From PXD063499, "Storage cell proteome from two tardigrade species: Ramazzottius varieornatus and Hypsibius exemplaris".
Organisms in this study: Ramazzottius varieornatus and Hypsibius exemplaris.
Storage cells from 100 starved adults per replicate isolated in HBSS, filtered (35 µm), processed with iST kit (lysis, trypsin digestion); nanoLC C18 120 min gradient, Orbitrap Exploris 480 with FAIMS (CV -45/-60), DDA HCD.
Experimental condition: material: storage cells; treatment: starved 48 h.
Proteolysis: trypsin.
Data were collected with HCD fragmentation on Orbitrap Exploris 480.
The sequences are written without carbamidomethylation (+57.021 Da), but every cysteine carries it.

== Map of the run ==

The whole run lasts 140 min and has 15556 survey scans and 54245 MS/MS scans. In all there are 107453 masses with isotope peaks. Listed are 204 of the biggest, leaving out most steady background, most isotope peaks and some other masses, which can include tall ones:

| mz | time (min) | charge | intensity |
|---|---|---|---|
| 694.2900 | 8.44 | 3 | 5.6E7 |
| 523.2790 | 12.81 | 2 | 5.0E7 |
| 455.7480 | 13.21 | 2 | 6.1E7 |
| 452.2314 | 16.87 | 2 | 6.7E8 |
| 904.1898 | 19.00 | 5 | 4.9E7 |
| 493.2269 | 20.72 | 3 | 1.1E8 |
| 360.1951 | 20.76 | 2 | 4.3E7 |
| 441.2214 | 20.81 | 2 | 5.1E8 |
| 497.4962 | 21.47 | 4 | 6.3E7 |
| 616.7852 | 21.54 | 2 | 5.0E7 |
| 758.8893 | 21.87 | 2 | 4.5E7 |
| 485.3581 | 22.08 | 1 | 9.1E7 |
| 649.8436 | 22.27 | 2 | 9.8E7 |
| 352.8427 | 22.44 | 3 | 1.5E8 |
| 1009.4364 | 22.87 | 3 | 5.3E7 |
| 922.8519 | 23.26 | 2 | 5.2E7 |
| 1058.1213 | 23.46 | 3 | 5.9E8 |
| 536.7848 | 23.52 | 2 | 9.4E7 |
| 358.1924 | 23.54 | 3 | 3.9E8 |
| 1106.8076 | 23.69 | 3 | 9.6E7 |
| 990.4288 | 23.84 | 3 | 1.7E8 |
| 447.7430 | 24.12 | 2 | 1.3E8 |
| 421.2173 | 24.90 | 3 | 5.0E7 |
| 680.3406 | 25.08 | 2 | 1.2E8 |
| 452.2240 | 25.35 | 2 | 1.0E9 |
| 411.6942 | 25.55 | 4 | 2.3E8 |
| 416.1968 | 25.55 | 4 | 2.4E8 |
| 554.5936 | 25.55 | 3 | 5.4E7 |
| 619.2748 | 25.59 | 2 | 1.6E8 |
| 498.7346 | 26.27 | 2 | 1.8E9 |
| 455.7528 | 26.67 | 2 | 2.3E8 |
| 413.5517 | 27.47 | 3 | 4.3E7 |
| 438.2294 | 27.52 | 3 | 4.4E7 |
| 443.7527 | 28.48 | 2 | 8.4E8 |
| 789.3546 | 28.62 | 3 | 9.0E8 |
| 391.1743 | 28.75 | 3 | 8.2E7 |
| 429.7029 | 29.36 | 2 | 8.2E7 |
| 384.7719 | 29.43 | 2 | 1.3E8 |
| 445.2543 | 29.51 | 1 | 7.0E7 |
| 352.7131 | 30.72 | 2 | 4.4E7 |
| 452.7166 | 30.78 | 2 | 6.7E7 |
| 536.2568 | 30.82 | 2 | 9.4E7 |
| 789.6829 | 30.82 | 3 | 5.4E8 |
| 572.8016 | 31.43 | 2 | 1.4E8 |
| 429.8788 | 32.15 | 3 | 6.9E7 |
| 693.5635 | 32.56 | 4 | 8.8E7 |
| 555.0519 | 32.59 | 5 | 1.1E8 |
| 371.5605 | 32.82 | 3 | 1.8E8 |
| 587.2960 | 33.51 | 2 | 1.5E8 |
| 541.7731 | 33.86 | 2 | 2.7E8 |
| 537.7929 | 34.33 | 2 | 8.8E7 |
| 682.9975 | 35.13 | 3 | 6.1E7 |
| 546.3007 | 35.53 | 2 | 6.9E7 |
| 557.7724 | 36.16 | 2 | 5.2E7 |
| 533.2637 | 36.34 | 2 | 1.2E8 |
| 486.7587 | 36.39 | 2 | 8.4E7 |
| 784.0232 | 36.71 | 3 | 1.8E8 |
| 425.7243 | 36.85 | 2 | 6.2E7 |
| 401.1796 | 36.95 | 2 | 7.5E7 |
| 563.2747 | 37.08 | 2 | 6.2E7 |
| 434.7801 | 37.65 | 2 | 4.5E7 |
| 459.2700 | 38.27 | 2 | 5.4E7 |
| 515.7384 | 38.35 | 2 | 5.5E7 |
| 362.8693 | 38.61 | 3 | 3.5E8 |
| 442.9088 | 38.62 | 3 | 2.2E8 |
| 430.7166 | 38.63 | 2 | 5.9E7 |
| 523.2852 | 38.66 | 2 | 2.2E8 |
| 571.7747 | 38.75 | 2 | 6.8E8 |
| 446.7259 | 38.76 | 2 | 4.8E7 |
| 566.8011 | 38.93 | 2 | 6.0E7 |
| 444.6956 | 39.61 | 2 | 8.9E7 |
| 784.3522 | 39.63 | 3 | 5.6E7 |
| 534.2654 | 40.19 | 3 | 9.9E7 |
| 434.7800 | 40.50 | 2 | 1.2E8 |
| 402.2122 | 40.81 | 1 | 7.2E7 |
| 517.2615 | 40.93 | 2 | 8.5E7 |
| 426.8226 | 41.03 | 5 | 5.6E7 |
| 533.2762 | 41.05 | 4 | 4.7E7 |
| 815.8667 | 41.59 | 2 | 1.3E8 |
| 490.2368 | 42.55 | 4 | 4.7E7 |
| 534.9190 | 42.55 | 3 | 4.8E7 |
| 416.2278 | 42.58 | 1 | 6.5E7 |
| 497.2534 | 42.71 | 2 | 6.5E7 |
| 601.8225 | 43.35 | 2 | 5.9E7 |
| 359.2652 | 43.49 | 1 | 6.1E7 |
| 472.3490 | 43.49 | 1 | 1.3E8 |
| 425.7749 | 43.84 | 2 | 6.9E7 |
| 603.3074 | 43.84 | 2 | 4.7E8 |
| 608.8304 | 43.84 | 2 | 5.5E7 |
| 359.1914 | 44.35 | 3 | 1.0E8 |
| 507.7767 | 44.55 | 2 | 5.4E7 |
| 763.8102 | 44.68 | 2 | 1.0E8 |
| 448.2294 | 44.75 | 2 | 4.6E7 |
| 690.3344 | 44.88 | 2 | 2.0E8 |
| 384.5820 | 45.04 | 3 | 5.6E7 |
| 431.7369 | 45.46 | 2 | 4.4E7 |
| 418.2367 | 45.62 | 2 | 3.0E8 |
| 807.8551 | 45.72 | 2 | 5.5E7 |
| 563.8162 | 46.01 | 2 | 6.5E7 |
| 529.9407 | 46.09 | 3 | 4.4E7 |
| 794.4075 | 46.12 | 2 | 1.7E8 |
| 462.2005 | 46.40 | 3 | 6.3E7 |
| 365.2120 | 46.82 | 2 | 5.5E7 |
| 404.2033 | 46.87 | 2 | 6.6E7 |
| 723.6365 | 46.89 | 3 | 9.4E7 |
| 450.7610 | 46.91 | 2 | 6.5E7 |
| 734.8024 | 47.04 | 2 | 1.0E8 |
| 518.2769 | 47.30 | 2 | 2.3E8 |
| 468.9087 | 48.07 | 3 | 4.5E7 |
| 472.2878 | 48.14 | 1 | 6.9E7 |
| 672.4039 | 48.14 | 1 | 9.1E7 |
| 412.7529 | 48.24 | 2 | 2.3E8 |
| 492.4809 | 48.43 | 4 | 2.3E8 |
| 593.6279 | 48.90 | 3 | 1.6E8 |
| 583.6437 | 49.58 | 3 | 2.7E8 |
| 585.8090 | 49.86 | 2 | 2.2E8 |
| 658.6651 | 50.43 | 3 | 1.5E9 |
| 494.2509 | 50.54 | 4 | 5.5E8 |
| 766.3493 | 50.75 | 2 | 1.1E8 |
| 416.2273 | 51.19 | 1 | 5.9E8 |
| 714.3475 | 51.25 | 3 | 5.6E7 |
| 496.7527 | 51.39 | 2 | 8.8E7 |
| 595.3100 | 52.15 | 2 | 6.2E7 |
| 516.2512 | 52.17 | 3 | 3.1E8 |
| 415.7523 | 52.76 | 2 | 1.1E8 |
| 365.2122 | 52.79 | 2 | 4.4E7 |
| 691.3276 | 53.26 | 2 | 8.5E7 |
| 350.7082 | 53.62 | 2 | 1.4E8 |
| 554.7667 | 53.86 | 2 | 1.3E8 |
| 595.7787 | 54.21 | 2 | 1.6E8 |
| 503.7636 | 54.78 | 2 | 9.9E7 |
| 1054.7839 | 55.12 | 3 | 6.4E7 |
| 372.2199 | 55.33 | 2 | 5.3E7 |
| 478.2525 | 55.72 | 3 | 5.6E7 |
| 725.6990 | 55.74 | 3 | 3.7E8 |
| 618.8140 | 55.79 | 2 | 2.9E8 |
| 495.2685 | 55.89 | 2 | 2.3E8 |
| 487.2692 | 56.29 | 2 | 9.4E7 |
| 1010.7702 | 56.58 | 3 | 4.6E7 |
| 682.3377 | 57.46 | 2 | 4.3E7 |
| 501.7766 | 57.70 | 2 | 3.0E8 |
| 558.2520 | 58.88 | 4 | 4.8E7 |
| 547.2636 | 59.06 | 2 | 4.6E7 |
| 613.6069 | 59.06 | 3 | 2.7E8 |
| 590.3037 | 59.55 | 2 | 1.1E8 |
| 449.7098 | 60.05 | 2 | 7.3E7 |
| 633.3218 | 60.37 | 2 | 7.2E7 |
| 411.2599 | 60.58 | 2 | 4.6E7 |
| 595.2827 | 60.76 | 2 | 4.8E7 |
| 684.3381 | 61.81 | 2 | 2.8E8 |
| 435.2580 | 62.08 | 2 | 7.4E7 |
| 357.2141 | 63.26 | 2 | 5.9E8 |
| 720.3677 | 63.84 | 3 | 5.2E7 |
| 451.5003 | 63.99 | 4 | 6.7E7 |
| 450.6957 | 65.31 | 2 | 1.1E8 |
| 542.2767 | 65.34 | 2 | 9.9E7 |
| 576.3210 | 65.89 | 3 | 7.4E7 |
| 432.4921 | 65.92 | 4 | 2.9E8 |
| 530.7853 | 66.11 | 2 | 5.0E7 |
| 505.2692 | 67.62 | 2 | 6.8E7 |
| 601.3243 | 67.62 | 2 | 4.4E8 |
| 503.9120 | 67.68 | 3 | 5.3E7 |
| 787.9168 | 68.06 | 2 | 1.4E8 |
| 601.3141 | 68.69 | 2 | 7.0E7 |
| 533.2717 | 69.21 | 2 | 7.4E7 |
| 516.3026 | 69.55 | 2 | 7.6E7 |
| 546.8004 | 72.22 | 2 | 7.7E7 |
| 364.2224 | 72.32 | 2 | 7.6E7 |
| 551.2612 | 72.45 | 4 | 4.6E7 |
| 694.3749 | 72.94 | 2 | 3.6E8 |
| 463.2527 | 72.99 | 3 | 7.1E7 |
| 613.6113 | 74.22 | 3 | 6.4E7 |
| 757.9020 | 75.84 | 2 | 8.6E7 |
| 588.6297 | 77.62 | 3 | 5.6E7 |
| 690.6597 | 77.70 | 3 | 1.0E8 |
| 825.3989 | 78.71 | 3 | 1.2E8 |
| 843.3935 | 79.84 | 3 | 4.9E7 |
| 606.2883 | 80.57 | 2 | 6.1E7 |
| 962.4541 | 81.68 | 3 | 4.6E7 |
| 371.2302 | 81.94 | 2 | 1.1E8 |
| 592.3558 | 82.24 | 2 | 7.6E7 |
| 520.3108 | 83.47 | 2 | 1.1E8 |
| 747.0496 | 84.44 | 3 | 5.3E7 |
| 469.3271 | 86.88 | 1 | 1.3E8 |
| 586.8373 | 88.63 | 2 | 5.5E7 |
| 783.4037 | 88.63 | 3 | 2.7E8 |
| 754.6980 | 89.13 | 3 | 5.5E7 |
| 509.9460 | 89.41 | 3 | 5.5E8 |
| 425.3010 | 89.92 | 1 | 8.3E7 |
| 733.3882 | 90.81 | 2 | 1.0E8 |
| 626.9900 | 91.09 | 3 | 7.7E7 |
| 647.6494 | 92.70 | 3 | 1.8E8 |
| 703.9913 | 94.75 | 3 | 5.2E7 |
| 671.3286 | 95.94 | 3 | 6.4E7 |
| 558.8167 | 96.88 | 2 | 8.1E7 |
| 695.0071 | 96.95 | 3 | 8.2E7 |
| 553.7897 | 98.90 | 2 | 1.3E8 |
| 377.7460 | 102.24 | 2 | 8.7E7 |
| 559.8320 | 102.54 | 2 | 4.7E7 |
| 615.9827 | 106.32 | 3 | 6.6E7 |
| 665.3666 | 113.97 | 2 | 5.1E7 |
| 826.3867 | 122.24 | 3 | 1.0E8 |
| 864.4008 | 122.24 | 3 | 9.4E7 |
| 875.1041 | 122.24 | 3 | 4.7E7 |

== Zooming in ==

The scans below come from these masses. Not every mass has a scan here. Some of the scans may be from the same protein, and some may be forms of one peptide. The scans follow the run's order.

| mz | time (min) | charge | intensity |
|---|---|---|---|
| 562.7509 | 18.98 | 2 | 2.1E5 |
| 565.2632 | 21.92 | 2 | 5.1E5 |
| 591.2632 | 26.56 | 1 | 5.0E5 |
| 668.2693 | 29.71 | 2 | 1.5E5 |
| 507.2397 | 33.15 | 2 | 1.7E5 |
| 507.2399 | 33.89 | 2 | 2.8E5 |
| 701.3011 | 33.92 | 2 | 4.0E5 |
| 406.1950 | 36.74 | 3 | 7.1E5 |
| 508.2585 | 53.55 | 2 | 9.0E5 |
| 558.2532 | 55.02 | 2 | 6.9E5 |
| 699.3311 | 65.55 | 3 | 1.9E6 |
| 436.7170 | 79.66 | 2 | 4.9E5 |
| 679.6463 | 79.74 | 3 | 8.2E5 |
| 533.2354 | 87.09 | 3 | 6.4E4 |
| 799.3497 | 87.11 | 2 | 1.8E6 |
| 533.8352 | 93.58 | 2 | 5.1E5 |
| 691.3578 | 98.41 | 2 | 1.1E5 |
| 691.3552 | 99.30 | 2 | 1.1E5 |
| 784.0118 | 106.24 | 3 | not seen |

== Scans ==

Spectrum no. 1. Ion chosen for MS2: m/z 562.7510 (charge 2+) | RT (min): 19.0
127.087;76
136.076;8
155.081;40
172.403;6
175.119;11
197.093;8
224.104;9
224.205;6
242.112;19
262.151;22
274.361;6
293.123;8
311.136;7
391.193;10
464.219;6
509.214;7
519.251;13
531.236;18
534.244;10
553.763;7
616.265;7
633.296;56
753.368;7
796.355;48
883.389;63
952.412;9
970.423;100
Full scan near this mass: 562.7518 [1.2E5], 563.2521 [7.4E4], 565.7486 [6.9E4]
Identified fragments: [(175.119, "y1"), (262.151, "y2"), (391.193, "y3"), (519.251, "y4"), (633.296, "y5"), (796.355, "y6"), (883.389, "y7"), (970.423, "y8"), (534.244, "y9²⁺"), (155.081, "b2"), (242.112, "b3"), (616.265, "y5-NH3"), (952.412, "y8-H2O"), (224.104, "b3-H2O"), (311.136, "b4-H2O"), (127.087, "a2"), (136.076, "imm. Y")]
Call: GPSSYNQESR
Confidence: 99%
Other contenders: none
From: Uncharacterized protein (RvY_14411-1, A0A1D1VR86)

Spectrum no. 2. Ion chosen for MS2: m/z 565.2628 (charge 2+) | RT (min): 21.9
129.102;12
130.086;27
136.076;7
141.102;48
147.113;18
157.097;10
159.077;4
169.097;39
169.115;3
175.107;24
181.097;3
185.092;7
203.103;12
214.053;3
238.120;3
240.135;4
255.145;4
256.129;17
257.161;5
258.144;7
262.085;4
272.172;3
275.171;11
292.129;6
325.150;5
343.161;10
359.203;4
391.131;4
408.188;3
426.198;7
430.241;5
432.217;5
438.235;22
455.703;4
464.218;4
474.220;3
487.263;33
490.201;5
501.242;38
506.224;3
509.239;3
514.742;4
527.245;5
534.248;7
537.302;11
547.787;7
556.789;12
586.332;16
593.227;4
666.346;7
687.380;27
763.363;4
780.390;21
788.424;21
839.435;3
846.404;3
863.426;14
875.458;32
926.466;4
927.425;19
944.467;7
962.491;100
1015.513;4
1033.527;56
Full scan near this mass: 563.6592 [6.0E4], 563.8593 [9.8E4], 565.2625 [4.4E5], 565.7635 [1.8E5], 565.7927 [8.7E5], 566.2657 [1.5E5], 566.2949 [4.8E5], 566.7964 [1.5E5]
Identified fragments: [(147.113, "y1"), (275.171, "y2"), (438.235, "y3"), (537.302, "y4"), (666.346, "y5"), (780.390, "y6"), (927.425, "y7"), (464.218, "y7²⁺"), (514.742, "y8²⁺"), (203.103, "b2"), (593.227, "b5"), (129.102, "y1-H2O"), (130.086, "y1-NH3"), (257.161, "y2-H2O"), (258.144, "y2-NH3"), (763.363, "y6-NH3"), (863.426, "y7-CH4SO"), (432.217, "y7-CH4SO²⁺"), (455.703, "y7-NH3²⁺"), (506.224, "y8-NH3²⁺"), (185.092, "b2-H2O"), (175.107, "a2"), (325.150, "internal NEV-H2O"), (343.161, "internal NEV"), (391.131, "internal M(+15.99)NE"), (490.201, "internal M(+15.99)NEV"), (136.076, "imm. Y")]
Call: TTM(+15.99)NEVYQK
Confidence: 99%
Other contenders: none
From: Rab GDP dissociation inhibitor (RvY_05179-1, A0A1D1UU58)

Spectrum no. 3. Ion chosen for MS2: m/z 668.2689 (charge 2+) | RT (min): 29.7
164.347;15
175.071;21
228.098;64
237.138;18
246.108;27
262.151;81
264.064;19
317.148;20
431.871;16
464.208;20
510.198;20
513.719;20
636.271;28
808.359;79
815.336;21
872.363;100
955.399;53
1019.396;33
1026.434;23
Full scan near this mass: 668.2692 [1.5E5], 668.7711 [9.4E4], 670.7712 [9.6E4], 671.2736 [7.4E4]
Identified fragments: [(262.151, "y2"), (464.208, "y4"), (815.336, "y7"), (872.363, "y8"), (1019.396, "y9"), (510.198, "y9²⁺"), (175.071, "b2"), (246.108, "b3"), (317.148, "b4"), (808.359, "y8-CH4SO"), (955.399, "y9-CH4SO"), (1026.434, "y10-CH4SO"), (228.098, "b3-H2O"), (636.271, "precursor-CH4SO²⁺")]
Call: SSAAM(+15.99)GGM(+15.99)FSDSR
Confidence: 99%
Other contenders: none
From: Uncharacterized protein (RvY_14411-1, A0A1D1VR86)

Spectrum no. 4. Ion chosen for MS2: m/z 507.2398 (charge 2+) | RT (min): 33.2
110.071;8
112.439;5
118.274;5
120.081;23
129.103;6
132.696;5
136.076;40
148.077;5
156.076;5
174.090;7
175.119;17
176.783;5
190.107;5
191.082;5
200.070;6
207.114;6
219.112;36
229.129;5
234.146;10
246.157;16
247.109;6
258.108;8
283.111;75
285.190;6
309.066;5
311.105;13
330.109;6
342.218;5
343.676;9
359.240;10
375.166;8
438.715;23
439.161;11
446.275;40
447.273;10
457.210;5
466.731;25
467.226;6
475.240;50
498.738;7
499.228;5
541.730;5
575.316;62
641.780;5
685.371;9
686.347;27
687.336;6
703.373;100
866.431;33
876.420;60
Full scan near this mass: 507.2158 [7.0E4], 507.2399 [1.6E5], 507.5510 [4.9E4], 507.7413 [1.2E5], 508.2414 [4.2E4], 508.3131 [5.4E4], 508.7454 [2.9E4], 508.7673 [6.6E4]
Identified fragments: [(175.119, "y1"), (246.157, "y2"), (359.240, "y3"), (446.275, "y4"), (575.316, "y5"), (703.373, "y6"), (866.431, "y7"), (311.105, "b2"), (439.161, "b3"), (229.129, "y2-NH3"), (342.218, "y3-NH3"), (685.371, "y6-H2O"), (686.347, "y6-NH3"), (343.676, "y6-NH3²⁺"), (247.109, "b2-CH4SO"), (375.166, "b3-CH4SO"), (283.111, "a2"), (475.240, "precursor-CH4SO²⁺"), (258.108, "internal QE"), (136.076, "imm. Y")]
Call: M(+15.99)YQESLAR
Confidence: 99%
Other contenders: none
From: Rab GDP dissociation inhibitor (RvY_05179-1, A0A1D1UU58)

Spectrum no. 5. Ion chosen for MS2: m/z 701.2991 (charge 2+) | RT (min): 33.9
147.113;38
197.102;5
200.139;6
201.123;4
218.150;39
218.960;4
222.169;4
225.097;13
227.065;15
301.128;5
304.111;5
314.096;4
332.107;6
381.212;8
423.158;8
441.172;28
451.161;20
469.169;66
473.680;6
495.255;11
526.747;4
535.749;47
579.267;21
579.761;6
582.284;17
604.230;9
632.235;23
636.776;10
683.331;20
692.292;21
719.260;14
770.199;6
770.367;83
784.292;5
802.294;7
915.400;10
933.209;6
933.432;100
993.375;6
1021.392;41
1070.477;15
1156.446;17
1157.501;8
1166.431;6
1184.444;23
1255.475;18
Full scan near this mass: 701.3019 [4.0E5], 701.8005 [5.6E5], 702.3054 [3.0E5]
Identified fragments: [(147.113, "y1"), (218.150, "y2"), (381.212, "y3"), (495.255, "y5"), (582.284, "y6"), (683.331, "y7"), (770.367, "y8"), (933.432, "y9"), (1070.477, "y10"), (535.749, "y10²⁺"), (1157.501, "y11"), (579.267, "y11²⁺"), (636.776, "y12²⁺"), (332.107, "b3"), (469.169, "b4"), (632.235, "b5"), (719.260, "b6"), (1021.392, "b10"), (1184.444, "b11"), (1255.475, "b12"), (200.139, "y2-H2O"), (201.123, "y2-NH3"), (526.747, "y10-H2O²⁺"), (227.065, "b2-H2O"), (314.096, "b3-H2O"), (451.161, "b4-H2O"), (802.294, "b7-H2O"), (473.680, "b9-H2O²⁺"), (1166.431, "b11-H2O"), (304.111, "a3"), (441.172, "a4"), (1156.446, "a11"), (692.292, "precursor-H2O²⁺"), (197.102, "internal SH-CO"), (225.097, "internal SH"), (301.128, "internal HY")]
Call: (+42.01)-SDSHYSTSGGYAK
Confidence: 99%
Other contenders: none
From: Uncharacterized protein (RvY_14411-1, A0A1D1VR86)

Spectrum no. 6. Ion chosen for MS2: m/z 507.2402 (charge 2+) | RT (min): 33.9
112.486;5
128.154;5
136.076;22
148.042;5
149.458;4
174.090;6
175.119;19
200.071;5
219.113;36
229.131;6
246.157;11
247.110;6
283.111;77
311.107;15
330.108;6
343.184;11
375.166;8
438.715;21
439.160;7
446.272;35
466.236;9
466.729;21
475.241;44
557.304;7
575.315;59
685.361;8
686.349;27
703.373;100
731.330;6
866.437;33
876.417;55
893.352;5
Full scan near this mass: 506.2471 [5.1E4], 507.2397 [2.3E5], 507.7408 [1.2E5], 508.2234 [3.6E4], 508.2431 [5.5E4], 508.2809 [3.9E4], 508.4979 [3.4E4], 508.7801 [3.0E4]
Same precursor as scan 4. Recurring here: that scan's b2, b3, y1, y2, y4, y5, y6 and y7.
Identified fragments: [(175.119, "y1"), (246.157, "y2"), (446.272, "y4"), (575.315, "y5"), (703.373, "y6"), (866.437, "y7"), (311.107, "b2"), (439.160, "b3"), (229.131, "y2-NH3"), (557.304, "y5-H2O"), (685.361, "y6-H2O"), (686.349, "y6-NH3"), (343.184, "y6-H2O²⁺"), (247.110, "b2-CH4SO"), (375.166, "b3-CH4SO"), (283.111, "a2"), (475.241, "precursor-CH4SO²⁺"), (136.076, "imm. Y")]
Call: M(+15.99)YQESLAR
Confidence: 99%
Other contenders: none
From: Rab GDP dissociation inhibitor (RvY_05179-1, A0A1D1UU58)

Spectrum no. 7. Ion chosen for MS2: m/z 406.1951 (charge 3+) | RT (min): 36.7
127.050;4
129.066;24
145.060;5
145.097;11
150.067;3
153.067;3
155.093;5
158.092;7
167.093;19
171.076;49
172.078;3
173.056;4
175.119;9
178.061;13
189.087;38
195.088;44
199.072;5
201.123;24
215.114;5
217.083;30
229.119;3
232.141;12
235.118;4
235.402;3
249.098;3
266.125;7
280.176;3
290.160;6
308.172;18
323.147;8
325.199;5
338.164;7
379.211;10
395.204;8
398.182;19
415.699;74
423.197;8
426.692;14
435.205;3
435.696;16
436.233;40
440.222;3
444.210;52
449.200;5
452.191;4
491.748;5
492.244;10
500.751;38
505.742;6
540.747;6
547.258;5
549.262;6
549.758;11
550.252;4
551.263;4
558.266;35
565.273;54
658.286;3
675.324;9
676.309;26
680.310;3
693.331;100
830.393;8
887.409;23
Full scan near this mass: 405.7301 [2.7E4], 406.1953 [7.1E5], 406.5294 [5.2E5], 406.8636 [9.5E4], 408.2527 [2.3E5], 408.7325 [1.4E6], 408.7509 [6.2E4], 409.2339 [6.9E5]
Identified fragments: [(175.119, "y1"), (232.141, "y2"), (379.211, "y3"), (436.233, "y4"), (565.273, "y5"), (693.331, "y6"), (830.393, "y7"), (415.699, "y7²⁺"), (887.409, "y8"), (444.210, "y8²⁺"), (500.751, "y9²⁺"), (558.266, "y10²⁺"), (217.083, "b2"), (158.092, "y1-NH3"), (215.114, "y2-NH3"), (547.258, "y5-H2O"), (675.324, "y6-H2O"), (676.309, "y6-NH3"), (338.164, "y6-H2O²⁺"), (435.205, "y8-H2O²⁺"), (435.696, "y8-NH3²⁺"), (491.748, "y9-H2O²⁺"), (492.244, "y9-NH3²⁺"), (549.262, "y10-H2O²⁺"), (549.758, "y10-NH3²⁺"), (199.072, "b2-H2O"), (189.087, "a2"), (167.093, "internal GH-CO"), (195.088, "internal GH"), (201.123, "internal DL-CO"), (229.119, "internal DL"), (266.125, "internal HQ"), (308.172, "internal LGH"), (323.147, "internal GHQ"), (423.197, "internal DLGH"), (452.191, "internal GHQE")]
Call: TDLGHQEGFGR
Confidence: 99%
Other contenders: none
From: Uncharacterized protein (RvY_14411-1, A0A1D1VR86)

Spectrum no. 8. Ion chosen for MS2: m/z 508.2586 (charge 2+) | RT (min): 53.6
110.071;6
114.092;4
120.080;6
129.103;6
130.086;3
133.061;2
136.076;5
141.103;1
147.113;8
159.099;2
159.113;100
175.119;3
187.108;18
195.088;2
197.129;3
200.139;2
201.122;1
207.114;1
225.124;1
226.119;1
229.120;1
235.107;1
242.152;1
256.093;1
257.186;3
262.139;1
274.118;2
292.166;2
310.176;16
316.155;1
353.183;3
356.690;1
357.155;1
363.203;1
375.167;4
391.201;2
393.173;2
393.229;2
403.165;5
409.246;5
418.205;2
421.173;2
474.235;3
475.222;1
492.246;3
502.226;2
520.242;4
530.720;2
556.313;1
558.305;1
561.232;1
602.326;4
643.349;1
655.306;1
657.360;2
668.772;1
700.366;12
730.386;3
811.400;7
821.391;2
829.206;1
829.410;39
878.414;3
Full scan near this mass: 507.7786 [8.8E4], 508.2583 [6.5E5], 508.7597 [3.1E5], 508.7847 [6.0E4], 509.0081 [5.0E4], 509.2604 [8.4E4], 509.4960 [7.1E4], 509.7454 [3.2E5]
Identified fragments: [(147.113, "y1"), (310.176, "y2"), (409.246, "y3"), (556.313, "y4"), (643.349, "y5"), (700.366, "y6"), (829.410, "y7"), (187.108, "b2"), (316.155, "b3"), (129.103, "y1-H2O"), (130.086, "y1-NH3"), (292.166, "y2-H2O"), (811.400, "y7-H2O"), (159.113, "a2"), (201.122, "internal VE-CO"), (207.114, "internal SF-CO"), (229.120, "internal VE"), (235.107, "internal SF"), (391.201, "internal GSFV"), (421.173, "internal EGSF"), (120.080, "imm. F"), (136.076, "imm. Y")]
Call: SVEGSFVYK
Confidence: 99%
Other contenders: none
From: Rab GDP dissociation inhibitor (RvY_05179-1, A0A1D1UU58)

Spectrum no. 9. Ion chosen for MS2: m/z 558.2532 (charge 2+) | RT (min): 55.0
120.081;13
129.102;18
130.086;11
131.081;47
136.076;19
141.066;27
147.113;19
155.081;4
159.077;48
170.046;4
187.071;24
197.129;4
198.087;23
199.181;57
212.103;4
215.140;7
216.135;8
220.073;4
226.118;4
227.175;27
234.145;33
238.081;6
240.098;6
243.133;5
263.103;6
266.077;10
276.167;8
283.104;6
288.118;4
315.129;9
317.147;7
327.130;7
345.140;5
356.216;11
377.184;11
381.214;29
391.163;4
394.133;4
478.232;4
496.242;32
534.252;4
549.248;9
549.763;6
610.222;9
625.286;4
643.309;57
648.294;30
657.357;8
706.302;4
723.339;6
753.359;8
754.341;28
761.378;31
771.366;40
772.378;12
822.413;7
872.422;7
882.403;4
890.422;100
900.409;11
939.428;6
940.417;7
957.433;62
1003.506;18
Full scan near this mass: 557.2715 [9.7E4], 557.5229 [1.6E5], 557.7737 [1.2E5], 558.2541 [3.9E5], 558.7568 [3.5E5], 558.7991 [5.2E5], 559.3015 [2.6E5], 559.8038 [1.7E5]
Identified fragments: [(147.113, "y1"), (234.145, "y2"), (381.214, "y3"), (496.242, "y4"), (643.309, "y5"), (771.366, "y6"), (900.409, "y7"), (957.433, "y8"), (159.077, "b2"), (345.140, "b4"), (129.102, "y1-H2O"), (130.086, "y1-NH3"), (216.135, "y2-H2O"), (478.232, "y4-H2O"), (753.359, "y6-H2O"), (754.341, "y6-NH3"), (377.184, "y6-H2O²⁺"), (882.403, "y7-H2O"), (939.428, "y8-H2O"), (141.066, "b2-H2O"), (198.087, "b3-H2O"), (327.130, "b4-H2O"), (131.081, "a2"), (317.147, "a4"), (549.248, "precursor-H2O²⁺"), (187.071, "internal GE"), (263.103, "internal FD"), (288.118, "internal TGE"), (315.129, "internal GEQ"), (391.163, "internal QFD"), (120.081, "imm. F")]
Call: GTGEQFDFSK
Confidence: 99%
Other contenders: none
From: Rab GDP dissociation inhibitor (RvY_05179-1, A0A1D1UU58)

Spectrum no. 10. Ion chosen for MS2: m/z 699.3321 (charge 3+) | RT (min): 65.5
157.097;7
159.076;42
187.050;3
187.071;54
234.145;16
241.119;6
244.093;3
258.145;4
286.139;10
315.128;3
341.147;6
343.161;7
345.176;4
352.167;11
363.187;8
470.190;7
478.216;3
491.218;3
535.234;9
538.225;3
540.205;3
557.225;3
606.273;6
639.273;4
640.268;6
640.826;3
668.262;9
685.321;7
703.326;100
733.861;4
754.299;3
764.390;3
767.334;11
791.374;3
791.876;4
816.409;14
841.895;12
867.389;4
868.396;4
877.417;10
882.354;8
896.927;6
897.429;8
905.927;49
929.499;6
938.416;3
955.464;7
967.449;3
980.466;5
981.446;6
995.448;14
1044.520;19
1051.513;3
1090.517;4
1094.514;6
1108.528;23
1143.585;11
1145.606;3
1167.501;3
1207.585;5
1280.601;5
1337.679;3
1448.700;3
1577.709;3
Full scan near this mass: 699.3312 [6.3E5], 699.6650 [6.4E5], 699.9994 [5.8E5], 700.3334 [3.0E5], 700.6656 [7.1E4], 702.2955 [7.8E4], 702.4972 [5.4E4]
Identified fragments: [(234.145, "y2"), (363.187, "y3"), (478.216, "y4"), (535.234, "y5"), (606.273, "y6"), (703.326, "y7"), (352.167, "y7²⁺"), (816.409, "y8"), (929.499, "y9"), (1044.520, "y10"), (1143.585, "y11"), (640.826, "y12²⁺"), (1337.679, "y13"), (733.861, "y14²⁺"), (791.374, "y15²⁺"), (841.895, "y16²⁺"), (877.417, "y17²⁺"), (905.927, "y18²⁺"), (955.464, "y19²⁺"), (187.071, "b2"), (286.139, "b3"), (343.161, "b4"), (1167.501, "b12"), (345.176, "y3-H2O"), (685.321, "y7-H2O"), (1448.700, "y14-H2O"), (896.927, "y18-H2O²⁺"), (159.076, "a2"), (258.145, "a3"), (157.097, "internal VG"), (244.093, "internal AGD"), (341.147, "internal PAGD"), (470.190, "internal PAGDE"), (557.225, "internal PAGDES"), (791.876, "y15²⁺ iso1"), (897.429, "y18-H2O²⁺ iso1")]
Call: DAVGATDEGHVDIIPAGDESK
Confidence: 99%
Other contenders: none
From: Cathepsin L (RvY_09451-1, A0A1D1V9F1)

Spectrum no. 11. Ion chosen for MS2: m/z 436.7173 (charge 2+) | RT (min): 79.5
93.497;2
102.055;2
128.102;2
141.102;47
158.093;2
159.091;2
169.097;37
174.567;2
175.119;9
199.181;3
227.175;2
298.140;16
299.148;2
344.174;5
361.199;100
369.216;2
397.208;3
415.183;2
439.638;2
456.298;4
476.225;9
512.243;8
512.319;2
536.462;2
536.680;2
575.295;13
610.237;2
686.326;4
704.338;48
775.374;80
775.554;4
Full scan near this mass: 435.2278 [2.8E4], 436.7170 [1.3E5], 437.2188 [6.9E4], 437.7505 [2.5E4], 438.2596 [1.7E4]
Identified fragments: [(175.119, "y1"), (361.199, "y2"), (476.225, "y3"), (575.295, "y4"), (704.338, "y5"), (775.374, "y6"), (169.097, "b2"), (298.140, "b3"), (397.208, "b4"), (158.093, "y1-NH3"), (344.174, "y2-NH3"), (686.326, "y5-H2O"), (141.102, "a2"), (369.216, "a4"), (415.183, "internal AEVD"), (102.055, "imm. E"), (159.091, "imm. W")]
Call: PAEVDWR
Confidence: 99%
Other contenders: none
From: Cathepsin L (RvY_09451-1, A0A1D1V9F1)

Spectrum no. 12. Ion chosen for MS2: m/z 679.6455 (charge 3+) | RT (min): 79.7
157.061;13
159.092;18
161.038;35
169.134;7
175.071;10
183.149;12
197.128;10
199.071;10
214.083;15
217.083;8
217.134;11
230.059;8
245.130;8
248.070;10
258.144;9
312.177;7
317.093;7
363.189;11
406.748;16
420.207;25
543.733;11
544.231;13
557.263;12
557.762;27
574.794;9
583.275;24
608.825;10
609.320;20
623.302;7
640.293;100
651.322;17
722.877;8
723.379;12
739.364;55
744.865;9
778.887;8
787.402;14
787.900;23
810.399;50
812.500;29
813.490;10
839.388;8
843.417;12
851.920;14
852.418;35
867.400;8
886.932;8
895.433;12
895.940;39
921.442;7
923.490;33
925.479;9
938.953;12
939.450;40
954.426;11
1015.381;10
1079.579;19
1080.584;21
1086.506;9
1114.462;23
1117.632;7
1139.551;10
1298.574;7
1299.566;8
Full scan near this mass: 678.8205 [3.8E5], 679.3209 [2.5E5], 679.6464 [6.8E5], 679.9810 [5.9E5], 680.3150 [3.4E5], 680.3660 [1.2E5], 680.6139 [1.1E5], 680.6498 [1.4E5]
Identified fragments: [(363.189, "y3"), (420.207, "y4"), (583.275, "y5"), (640.293, "y6"), (739.364, "y7"), (810.399, "y8"), (923.490, "y9"), (1079.579, "y11"), (608.825, "y12²⁺"), (722.877, "y14²⁺"), (787.402, "y15²⁺"), (851.920, "y16²⁺"), (895.433, "y17²⁺"), (938.953, "y18²⁺"), (248.070, "b2"), (1015.381, "b9"), (1114.462, "b10"), (1298.574, "b12"), (258.144, "y2-H2O"), (778.887, "y15-NH3²⁺"), (843.417, "y16-NH3²⁺"), (886.932, "y17-NH3²⁺"), (230.059, "b2-H2O"), (317.093, "b3-H2O"), (157.061, "internal SS-H2O"), (175.071, "internal SS"), (199.071, "internal SE-H2O"), (217.083, "internal SE"), (723.379, "y14²⁺ iso1"), (787.900, "y15²⁺ iso1"), (1080.584, "y11 iso1"), (1299.566, "b12 iso1")]
Call: CSSEELDHGVLAVGYGSEK
Confidence: 99%
Other contenders: none
From: Cathepsin L (RvY_09451-1, A0A1D1V9F1)

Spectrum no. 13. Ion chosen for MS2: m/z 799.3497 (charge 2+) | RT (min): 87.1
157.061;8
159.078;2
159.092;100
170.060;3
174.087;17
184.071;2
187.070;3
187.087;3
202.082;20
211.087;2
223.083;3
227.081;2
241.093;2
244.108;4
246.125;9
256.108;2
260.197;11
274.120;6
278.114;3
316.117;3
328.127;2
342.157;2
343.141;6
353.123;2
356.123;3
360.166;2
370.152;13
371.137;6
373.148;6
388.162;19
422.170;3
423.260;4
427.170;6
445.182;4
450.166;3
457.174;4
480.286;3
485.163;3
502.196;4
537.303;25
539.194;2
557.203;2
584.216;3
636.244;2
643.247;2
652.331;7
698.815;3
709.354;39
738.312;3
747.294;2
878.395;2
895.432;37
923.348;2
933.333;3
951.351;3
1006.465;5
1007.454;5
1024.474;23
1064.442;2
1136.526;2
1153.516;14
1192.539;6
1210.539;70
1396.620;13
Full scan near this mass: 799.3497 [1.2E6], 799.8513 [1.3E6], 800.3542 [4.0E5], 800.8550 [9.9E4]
Identified fragments: [(260.197, "y2"), (423.260, "y3"), (480.286, "y4"), (537.303, "y5"), (652.331, "y6"), (709.354, "y7"), (895.432, "y8"), (1024.474, "y9"), (1153.516, "y10"), (1210.539, "y11"), (1396.620, "y12"), (698.815, "y12²⁺"), (202.082, "b2"), (388.162, "b3"), (445.182, "b4"), (1006.465, "y9-H2O"), (1007.454, "y9-NH3"), (1192.539, "y11-H2O"), (184.071, "b2-H2O"), (370.152, "b3-H2O"), (371.137, "b3-NH3"), (427.170, "b4-H2O"), (557.203, "b5-NH3"), (174.087, "a2"), (360.166, "a3"), (159.078, "internal GE-CO"), (187.070, "internal GE"), (244.108, "internal WG"), (246.125, "internal SW-CO"), (256.108, "internal SW-H2O"), (274.120, "internal SW"), (278.114, "internal GGY"), (316.117, "internal GEE"), (373.148, "internal WGE"), (502.196, "internal WGEE"), (159.092, "imm. W")]
Call: NSWGEEWGDGGYIK
Confidence: 99%
Other contenders: none
From: Cathepsin L (RvY_09451-1, A0A1D1V9F1)

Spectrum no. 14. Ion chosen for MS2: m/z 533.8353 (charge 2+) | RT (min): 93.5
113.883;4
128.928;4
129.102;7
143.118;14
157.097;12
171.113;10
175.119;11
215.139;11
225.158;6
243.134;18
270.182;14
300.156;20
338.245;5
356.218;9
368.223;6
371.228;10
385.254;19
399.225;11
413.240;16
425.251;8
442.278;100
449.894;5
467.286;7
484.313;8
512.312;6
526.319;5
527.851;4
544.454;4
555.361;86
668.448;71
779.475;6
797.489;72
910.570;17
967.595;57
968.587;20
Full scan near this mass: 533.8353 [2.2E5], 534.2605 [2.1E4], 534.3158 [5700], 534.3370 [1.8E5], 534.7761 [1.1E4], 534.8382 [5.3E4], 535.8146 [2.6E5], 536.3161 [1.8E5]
Identified fragments: [(175.119, "y1"), (385.254, "y3"), (442.278, "y4"), (555.361, "y5"), (668.448, "y6"), (797.489, "y7"), (910.570, "y8"), (967.595, "y9"), (157.097, "b2"), (270.182, "b3"), (399.225, "b4"), (512.312, "b5"), (779.475, "b8"), (425.251, "y4-NH3"), (129.102, "a2"), (371.228, "a4"), (484.313, "a5"), (143.118, "internal GL-CO"), (171.113, "internal GL"), (215.139, "internal LE-CO"), (243.134, "internal LE"), (300.156, "internal GLE"), (356.218, "internal LEL"), (413.240, "internal GLEL")]
Call: VGLELLGPIR
Confidence: 99%
Other contenders: none
From: Rab GDP dissociation inhibitor (RvY_05179-1, A0A1D1UU58)

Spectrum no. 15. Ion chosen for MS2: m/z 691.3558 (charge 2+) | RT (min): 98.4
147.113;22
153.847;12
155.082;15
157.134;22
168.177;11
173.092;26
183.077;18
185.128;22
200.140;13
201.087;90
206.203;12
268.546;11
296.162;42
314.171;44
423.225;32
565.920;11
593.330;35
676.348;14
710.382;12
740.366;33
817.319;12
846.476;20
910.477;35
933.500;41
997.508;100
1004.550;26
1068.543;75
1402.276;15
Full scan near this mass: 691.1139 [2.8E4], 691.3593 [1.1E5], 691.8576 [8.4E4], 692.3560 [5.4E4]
Identified fragments: [(147.113, "y1"), (423.225, "y3"), (593.330, "y5"), (740.366, "y6"), (910.477, "y8"), (997.508, "y9"), (1068.543, "y10"), (201.087, "b2"), (314.171, "b3"), (846.476, "y8-CH4SO"), (933.500, "y9-CH4SO"), (183.077, "b2-H2O"), (296.162, "b3-H2O"), (173.092, "a2"), (157.134, "internal AL-CO"), (185.128, "internal AL")]
Call: EALASGLM(+15.99)GLFEK
Confidence: 99%
Other contenders: none
From: Rab GDP dissociation inhibitor (RvY_05179-1, A0A1D1UU58)

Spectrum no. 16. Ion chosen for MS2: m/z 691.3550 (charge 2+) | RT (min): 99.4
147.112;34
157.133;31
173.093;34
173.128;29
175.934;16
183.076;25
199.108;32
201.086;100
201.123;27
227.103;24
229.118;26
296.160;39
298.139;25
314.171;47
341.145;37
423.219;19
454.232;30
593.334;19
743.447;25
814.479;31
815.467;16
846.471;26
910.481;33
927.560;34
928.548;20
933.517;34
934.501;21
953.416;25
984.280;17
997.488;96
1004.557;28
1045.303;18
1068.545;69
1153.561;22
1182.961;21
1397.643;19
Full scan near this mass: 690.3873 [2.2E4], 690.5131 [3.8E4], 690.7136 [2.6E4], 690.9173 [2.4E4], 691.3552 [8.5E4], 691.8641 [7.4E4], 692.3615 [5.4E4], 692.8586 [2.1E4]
Same precursor as scan 15. Shared peaks include that scan's b2, b3, y1, y3, y5, y8, y9 and y10.
Identified fragments: [(147.112, "y1"), (423.219, "y3"), (593.334, "y5"), (910.481, "y8"), (997.488, "y9"), (1068.545, "y10"), (201.086, "b2"), (314.171, "b3"), (846.471, "y8-CH4SO"), (183.076, "b2-H2O"), (296.160, "b3-H2O"), (454.232, "b5-H2O"), (173.093, "a2")]
Call: EALASGLM(+15.99)GLFEK
Confidence: 99%
Other contenders: none
From: Rab GDP dissociation inhibitor (RvY_05179-1, A0A1D1UU58)

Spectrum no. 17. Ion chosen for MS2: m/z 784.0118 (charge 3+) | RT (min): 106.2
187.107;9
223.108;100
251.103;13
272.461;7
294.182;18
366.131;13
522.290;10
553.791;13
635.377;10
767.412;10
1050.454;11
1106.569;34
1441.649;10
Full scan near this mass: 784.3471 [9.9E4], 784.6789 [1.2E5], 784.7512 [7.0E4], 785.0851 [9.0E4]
Identified fragments: [(294.182, "y2"), (522.290, "y4"), (635.377, "y5"), (1441.649, "y12"), (1050.454, "y18²⁺"), (251.103, "b2"), (366.131, "b3"), (223.108, "a2")]
Call: SYDATSHFESTCDDVLDIFK
Confidence: 90%
Other contenders: none
From: Rab GDP dissociation inhibitor (RvY_05179-1, A0A1D1UU58)

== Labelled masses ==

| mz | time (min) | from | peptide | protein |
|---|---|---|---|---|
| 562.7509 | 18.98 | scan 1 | GPSSYNQESR | Uncharacterized protein (A0A1D1VR86) |
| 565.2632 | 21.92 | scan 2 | TTM(+15.99)NEVYQK | Rab GDP dissociation inhibitor (A0A1D1UU58) |
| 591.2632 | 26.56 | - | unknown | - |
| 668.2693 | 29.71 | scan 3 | SSAAM(+15.99)GGM(+15.99)FSDSR | Uncharacterized protein (A0A1D1VR86) |
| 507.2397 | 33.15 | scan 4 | M(+15.99)YQESLAR | Rab GDP dissociation inhibitor (A0A1D1UU58) |
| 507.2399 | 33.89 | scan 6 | M(+15.99)YQESLAR | Rab GDP dissociation inhibitor (A0A1D1UU58) |
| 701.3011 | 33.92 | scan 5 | (+42.01)-SDSHYSTSGGYAK | Uncharacterized protein (A0A1D1VR86) |
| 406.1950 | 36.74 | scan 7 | TDLGHQEGFGR | Uncharacterized protein (A0A1D1VR86) |
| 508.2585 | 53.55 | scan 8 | SVEGSFVYK | Rab GDP dissociation inhibitor (A0A1D1UU58) |
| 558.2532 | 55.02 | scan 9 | GTGEQFDFSK | Rab GDP dissociation inhibitor (A0A1D1UU58) |
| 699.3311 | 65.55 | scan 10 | DAVGATDEGHVDIIPAGDESK | Cathepsin L (A0A1D1V9F1) |
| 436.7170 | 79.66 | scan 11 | PAEVDWR | Cathepsin L (A0A1D1V9F1) |
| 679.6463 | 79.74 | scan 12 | CSSEELDHGVLAVGYGSEK | Cathepsin L (A0A1D1V9F1) |
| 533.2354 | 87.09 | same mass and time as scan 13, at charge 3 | NSWGEEWGDGGYIK | Cathepsin L (A0A1D1V9F1) |
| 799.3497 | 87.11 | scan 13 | NSWGEEWGDGGYIK | Cathepsin L (A0A1D1V9F1) |
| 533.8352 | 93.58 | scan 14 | VGLELLGPIR | Rab GDP dissociation inhibitor (A0A1D1UU58) |
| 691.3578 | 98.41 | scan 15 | EALASGLM(+15.99)GLFEK | Rab GDP dissociation inhibitor (A0A1D1UU58) |
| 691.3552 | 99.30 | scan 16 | EALASGLM(+15.99)GLFEK | Rab GDP dissociation inhibitor (A0A1D1UU58) |
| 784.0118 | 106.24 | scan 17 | SYDATSHFESTCDDVLDIFK | Rab GDP dissociation inhibitor (A0A1D1UU58) |

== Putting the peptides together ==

- Scans 1, 3, 5 and 7: 4 peptides of Uncharacterized protein (RvY_14411-1, A0A1D1VR86). These scans cover residues 2-14, 112-122, 222-234 and 260-269 of its 382 residues.
- Scans 2, 4, 6, 8, 9, 14, 15, 16 and 17: 7 peptides of Rab GDP dissociation inhibitor (RvY_05179-1, A0A1D1UU58). These scans cover residues 103-111, 124-136, 165-173, 210-217, 367-376, 402-421 and 423-432 of its 441 residues.
- Scans 10, 11, 12 and 13: 4 peptides of Cathepsin L (RvY_09451-1, A0A1D1V9F1). These scans cover residues 127-133, 228-248, 283-301 and 310-323 of its 343 residues.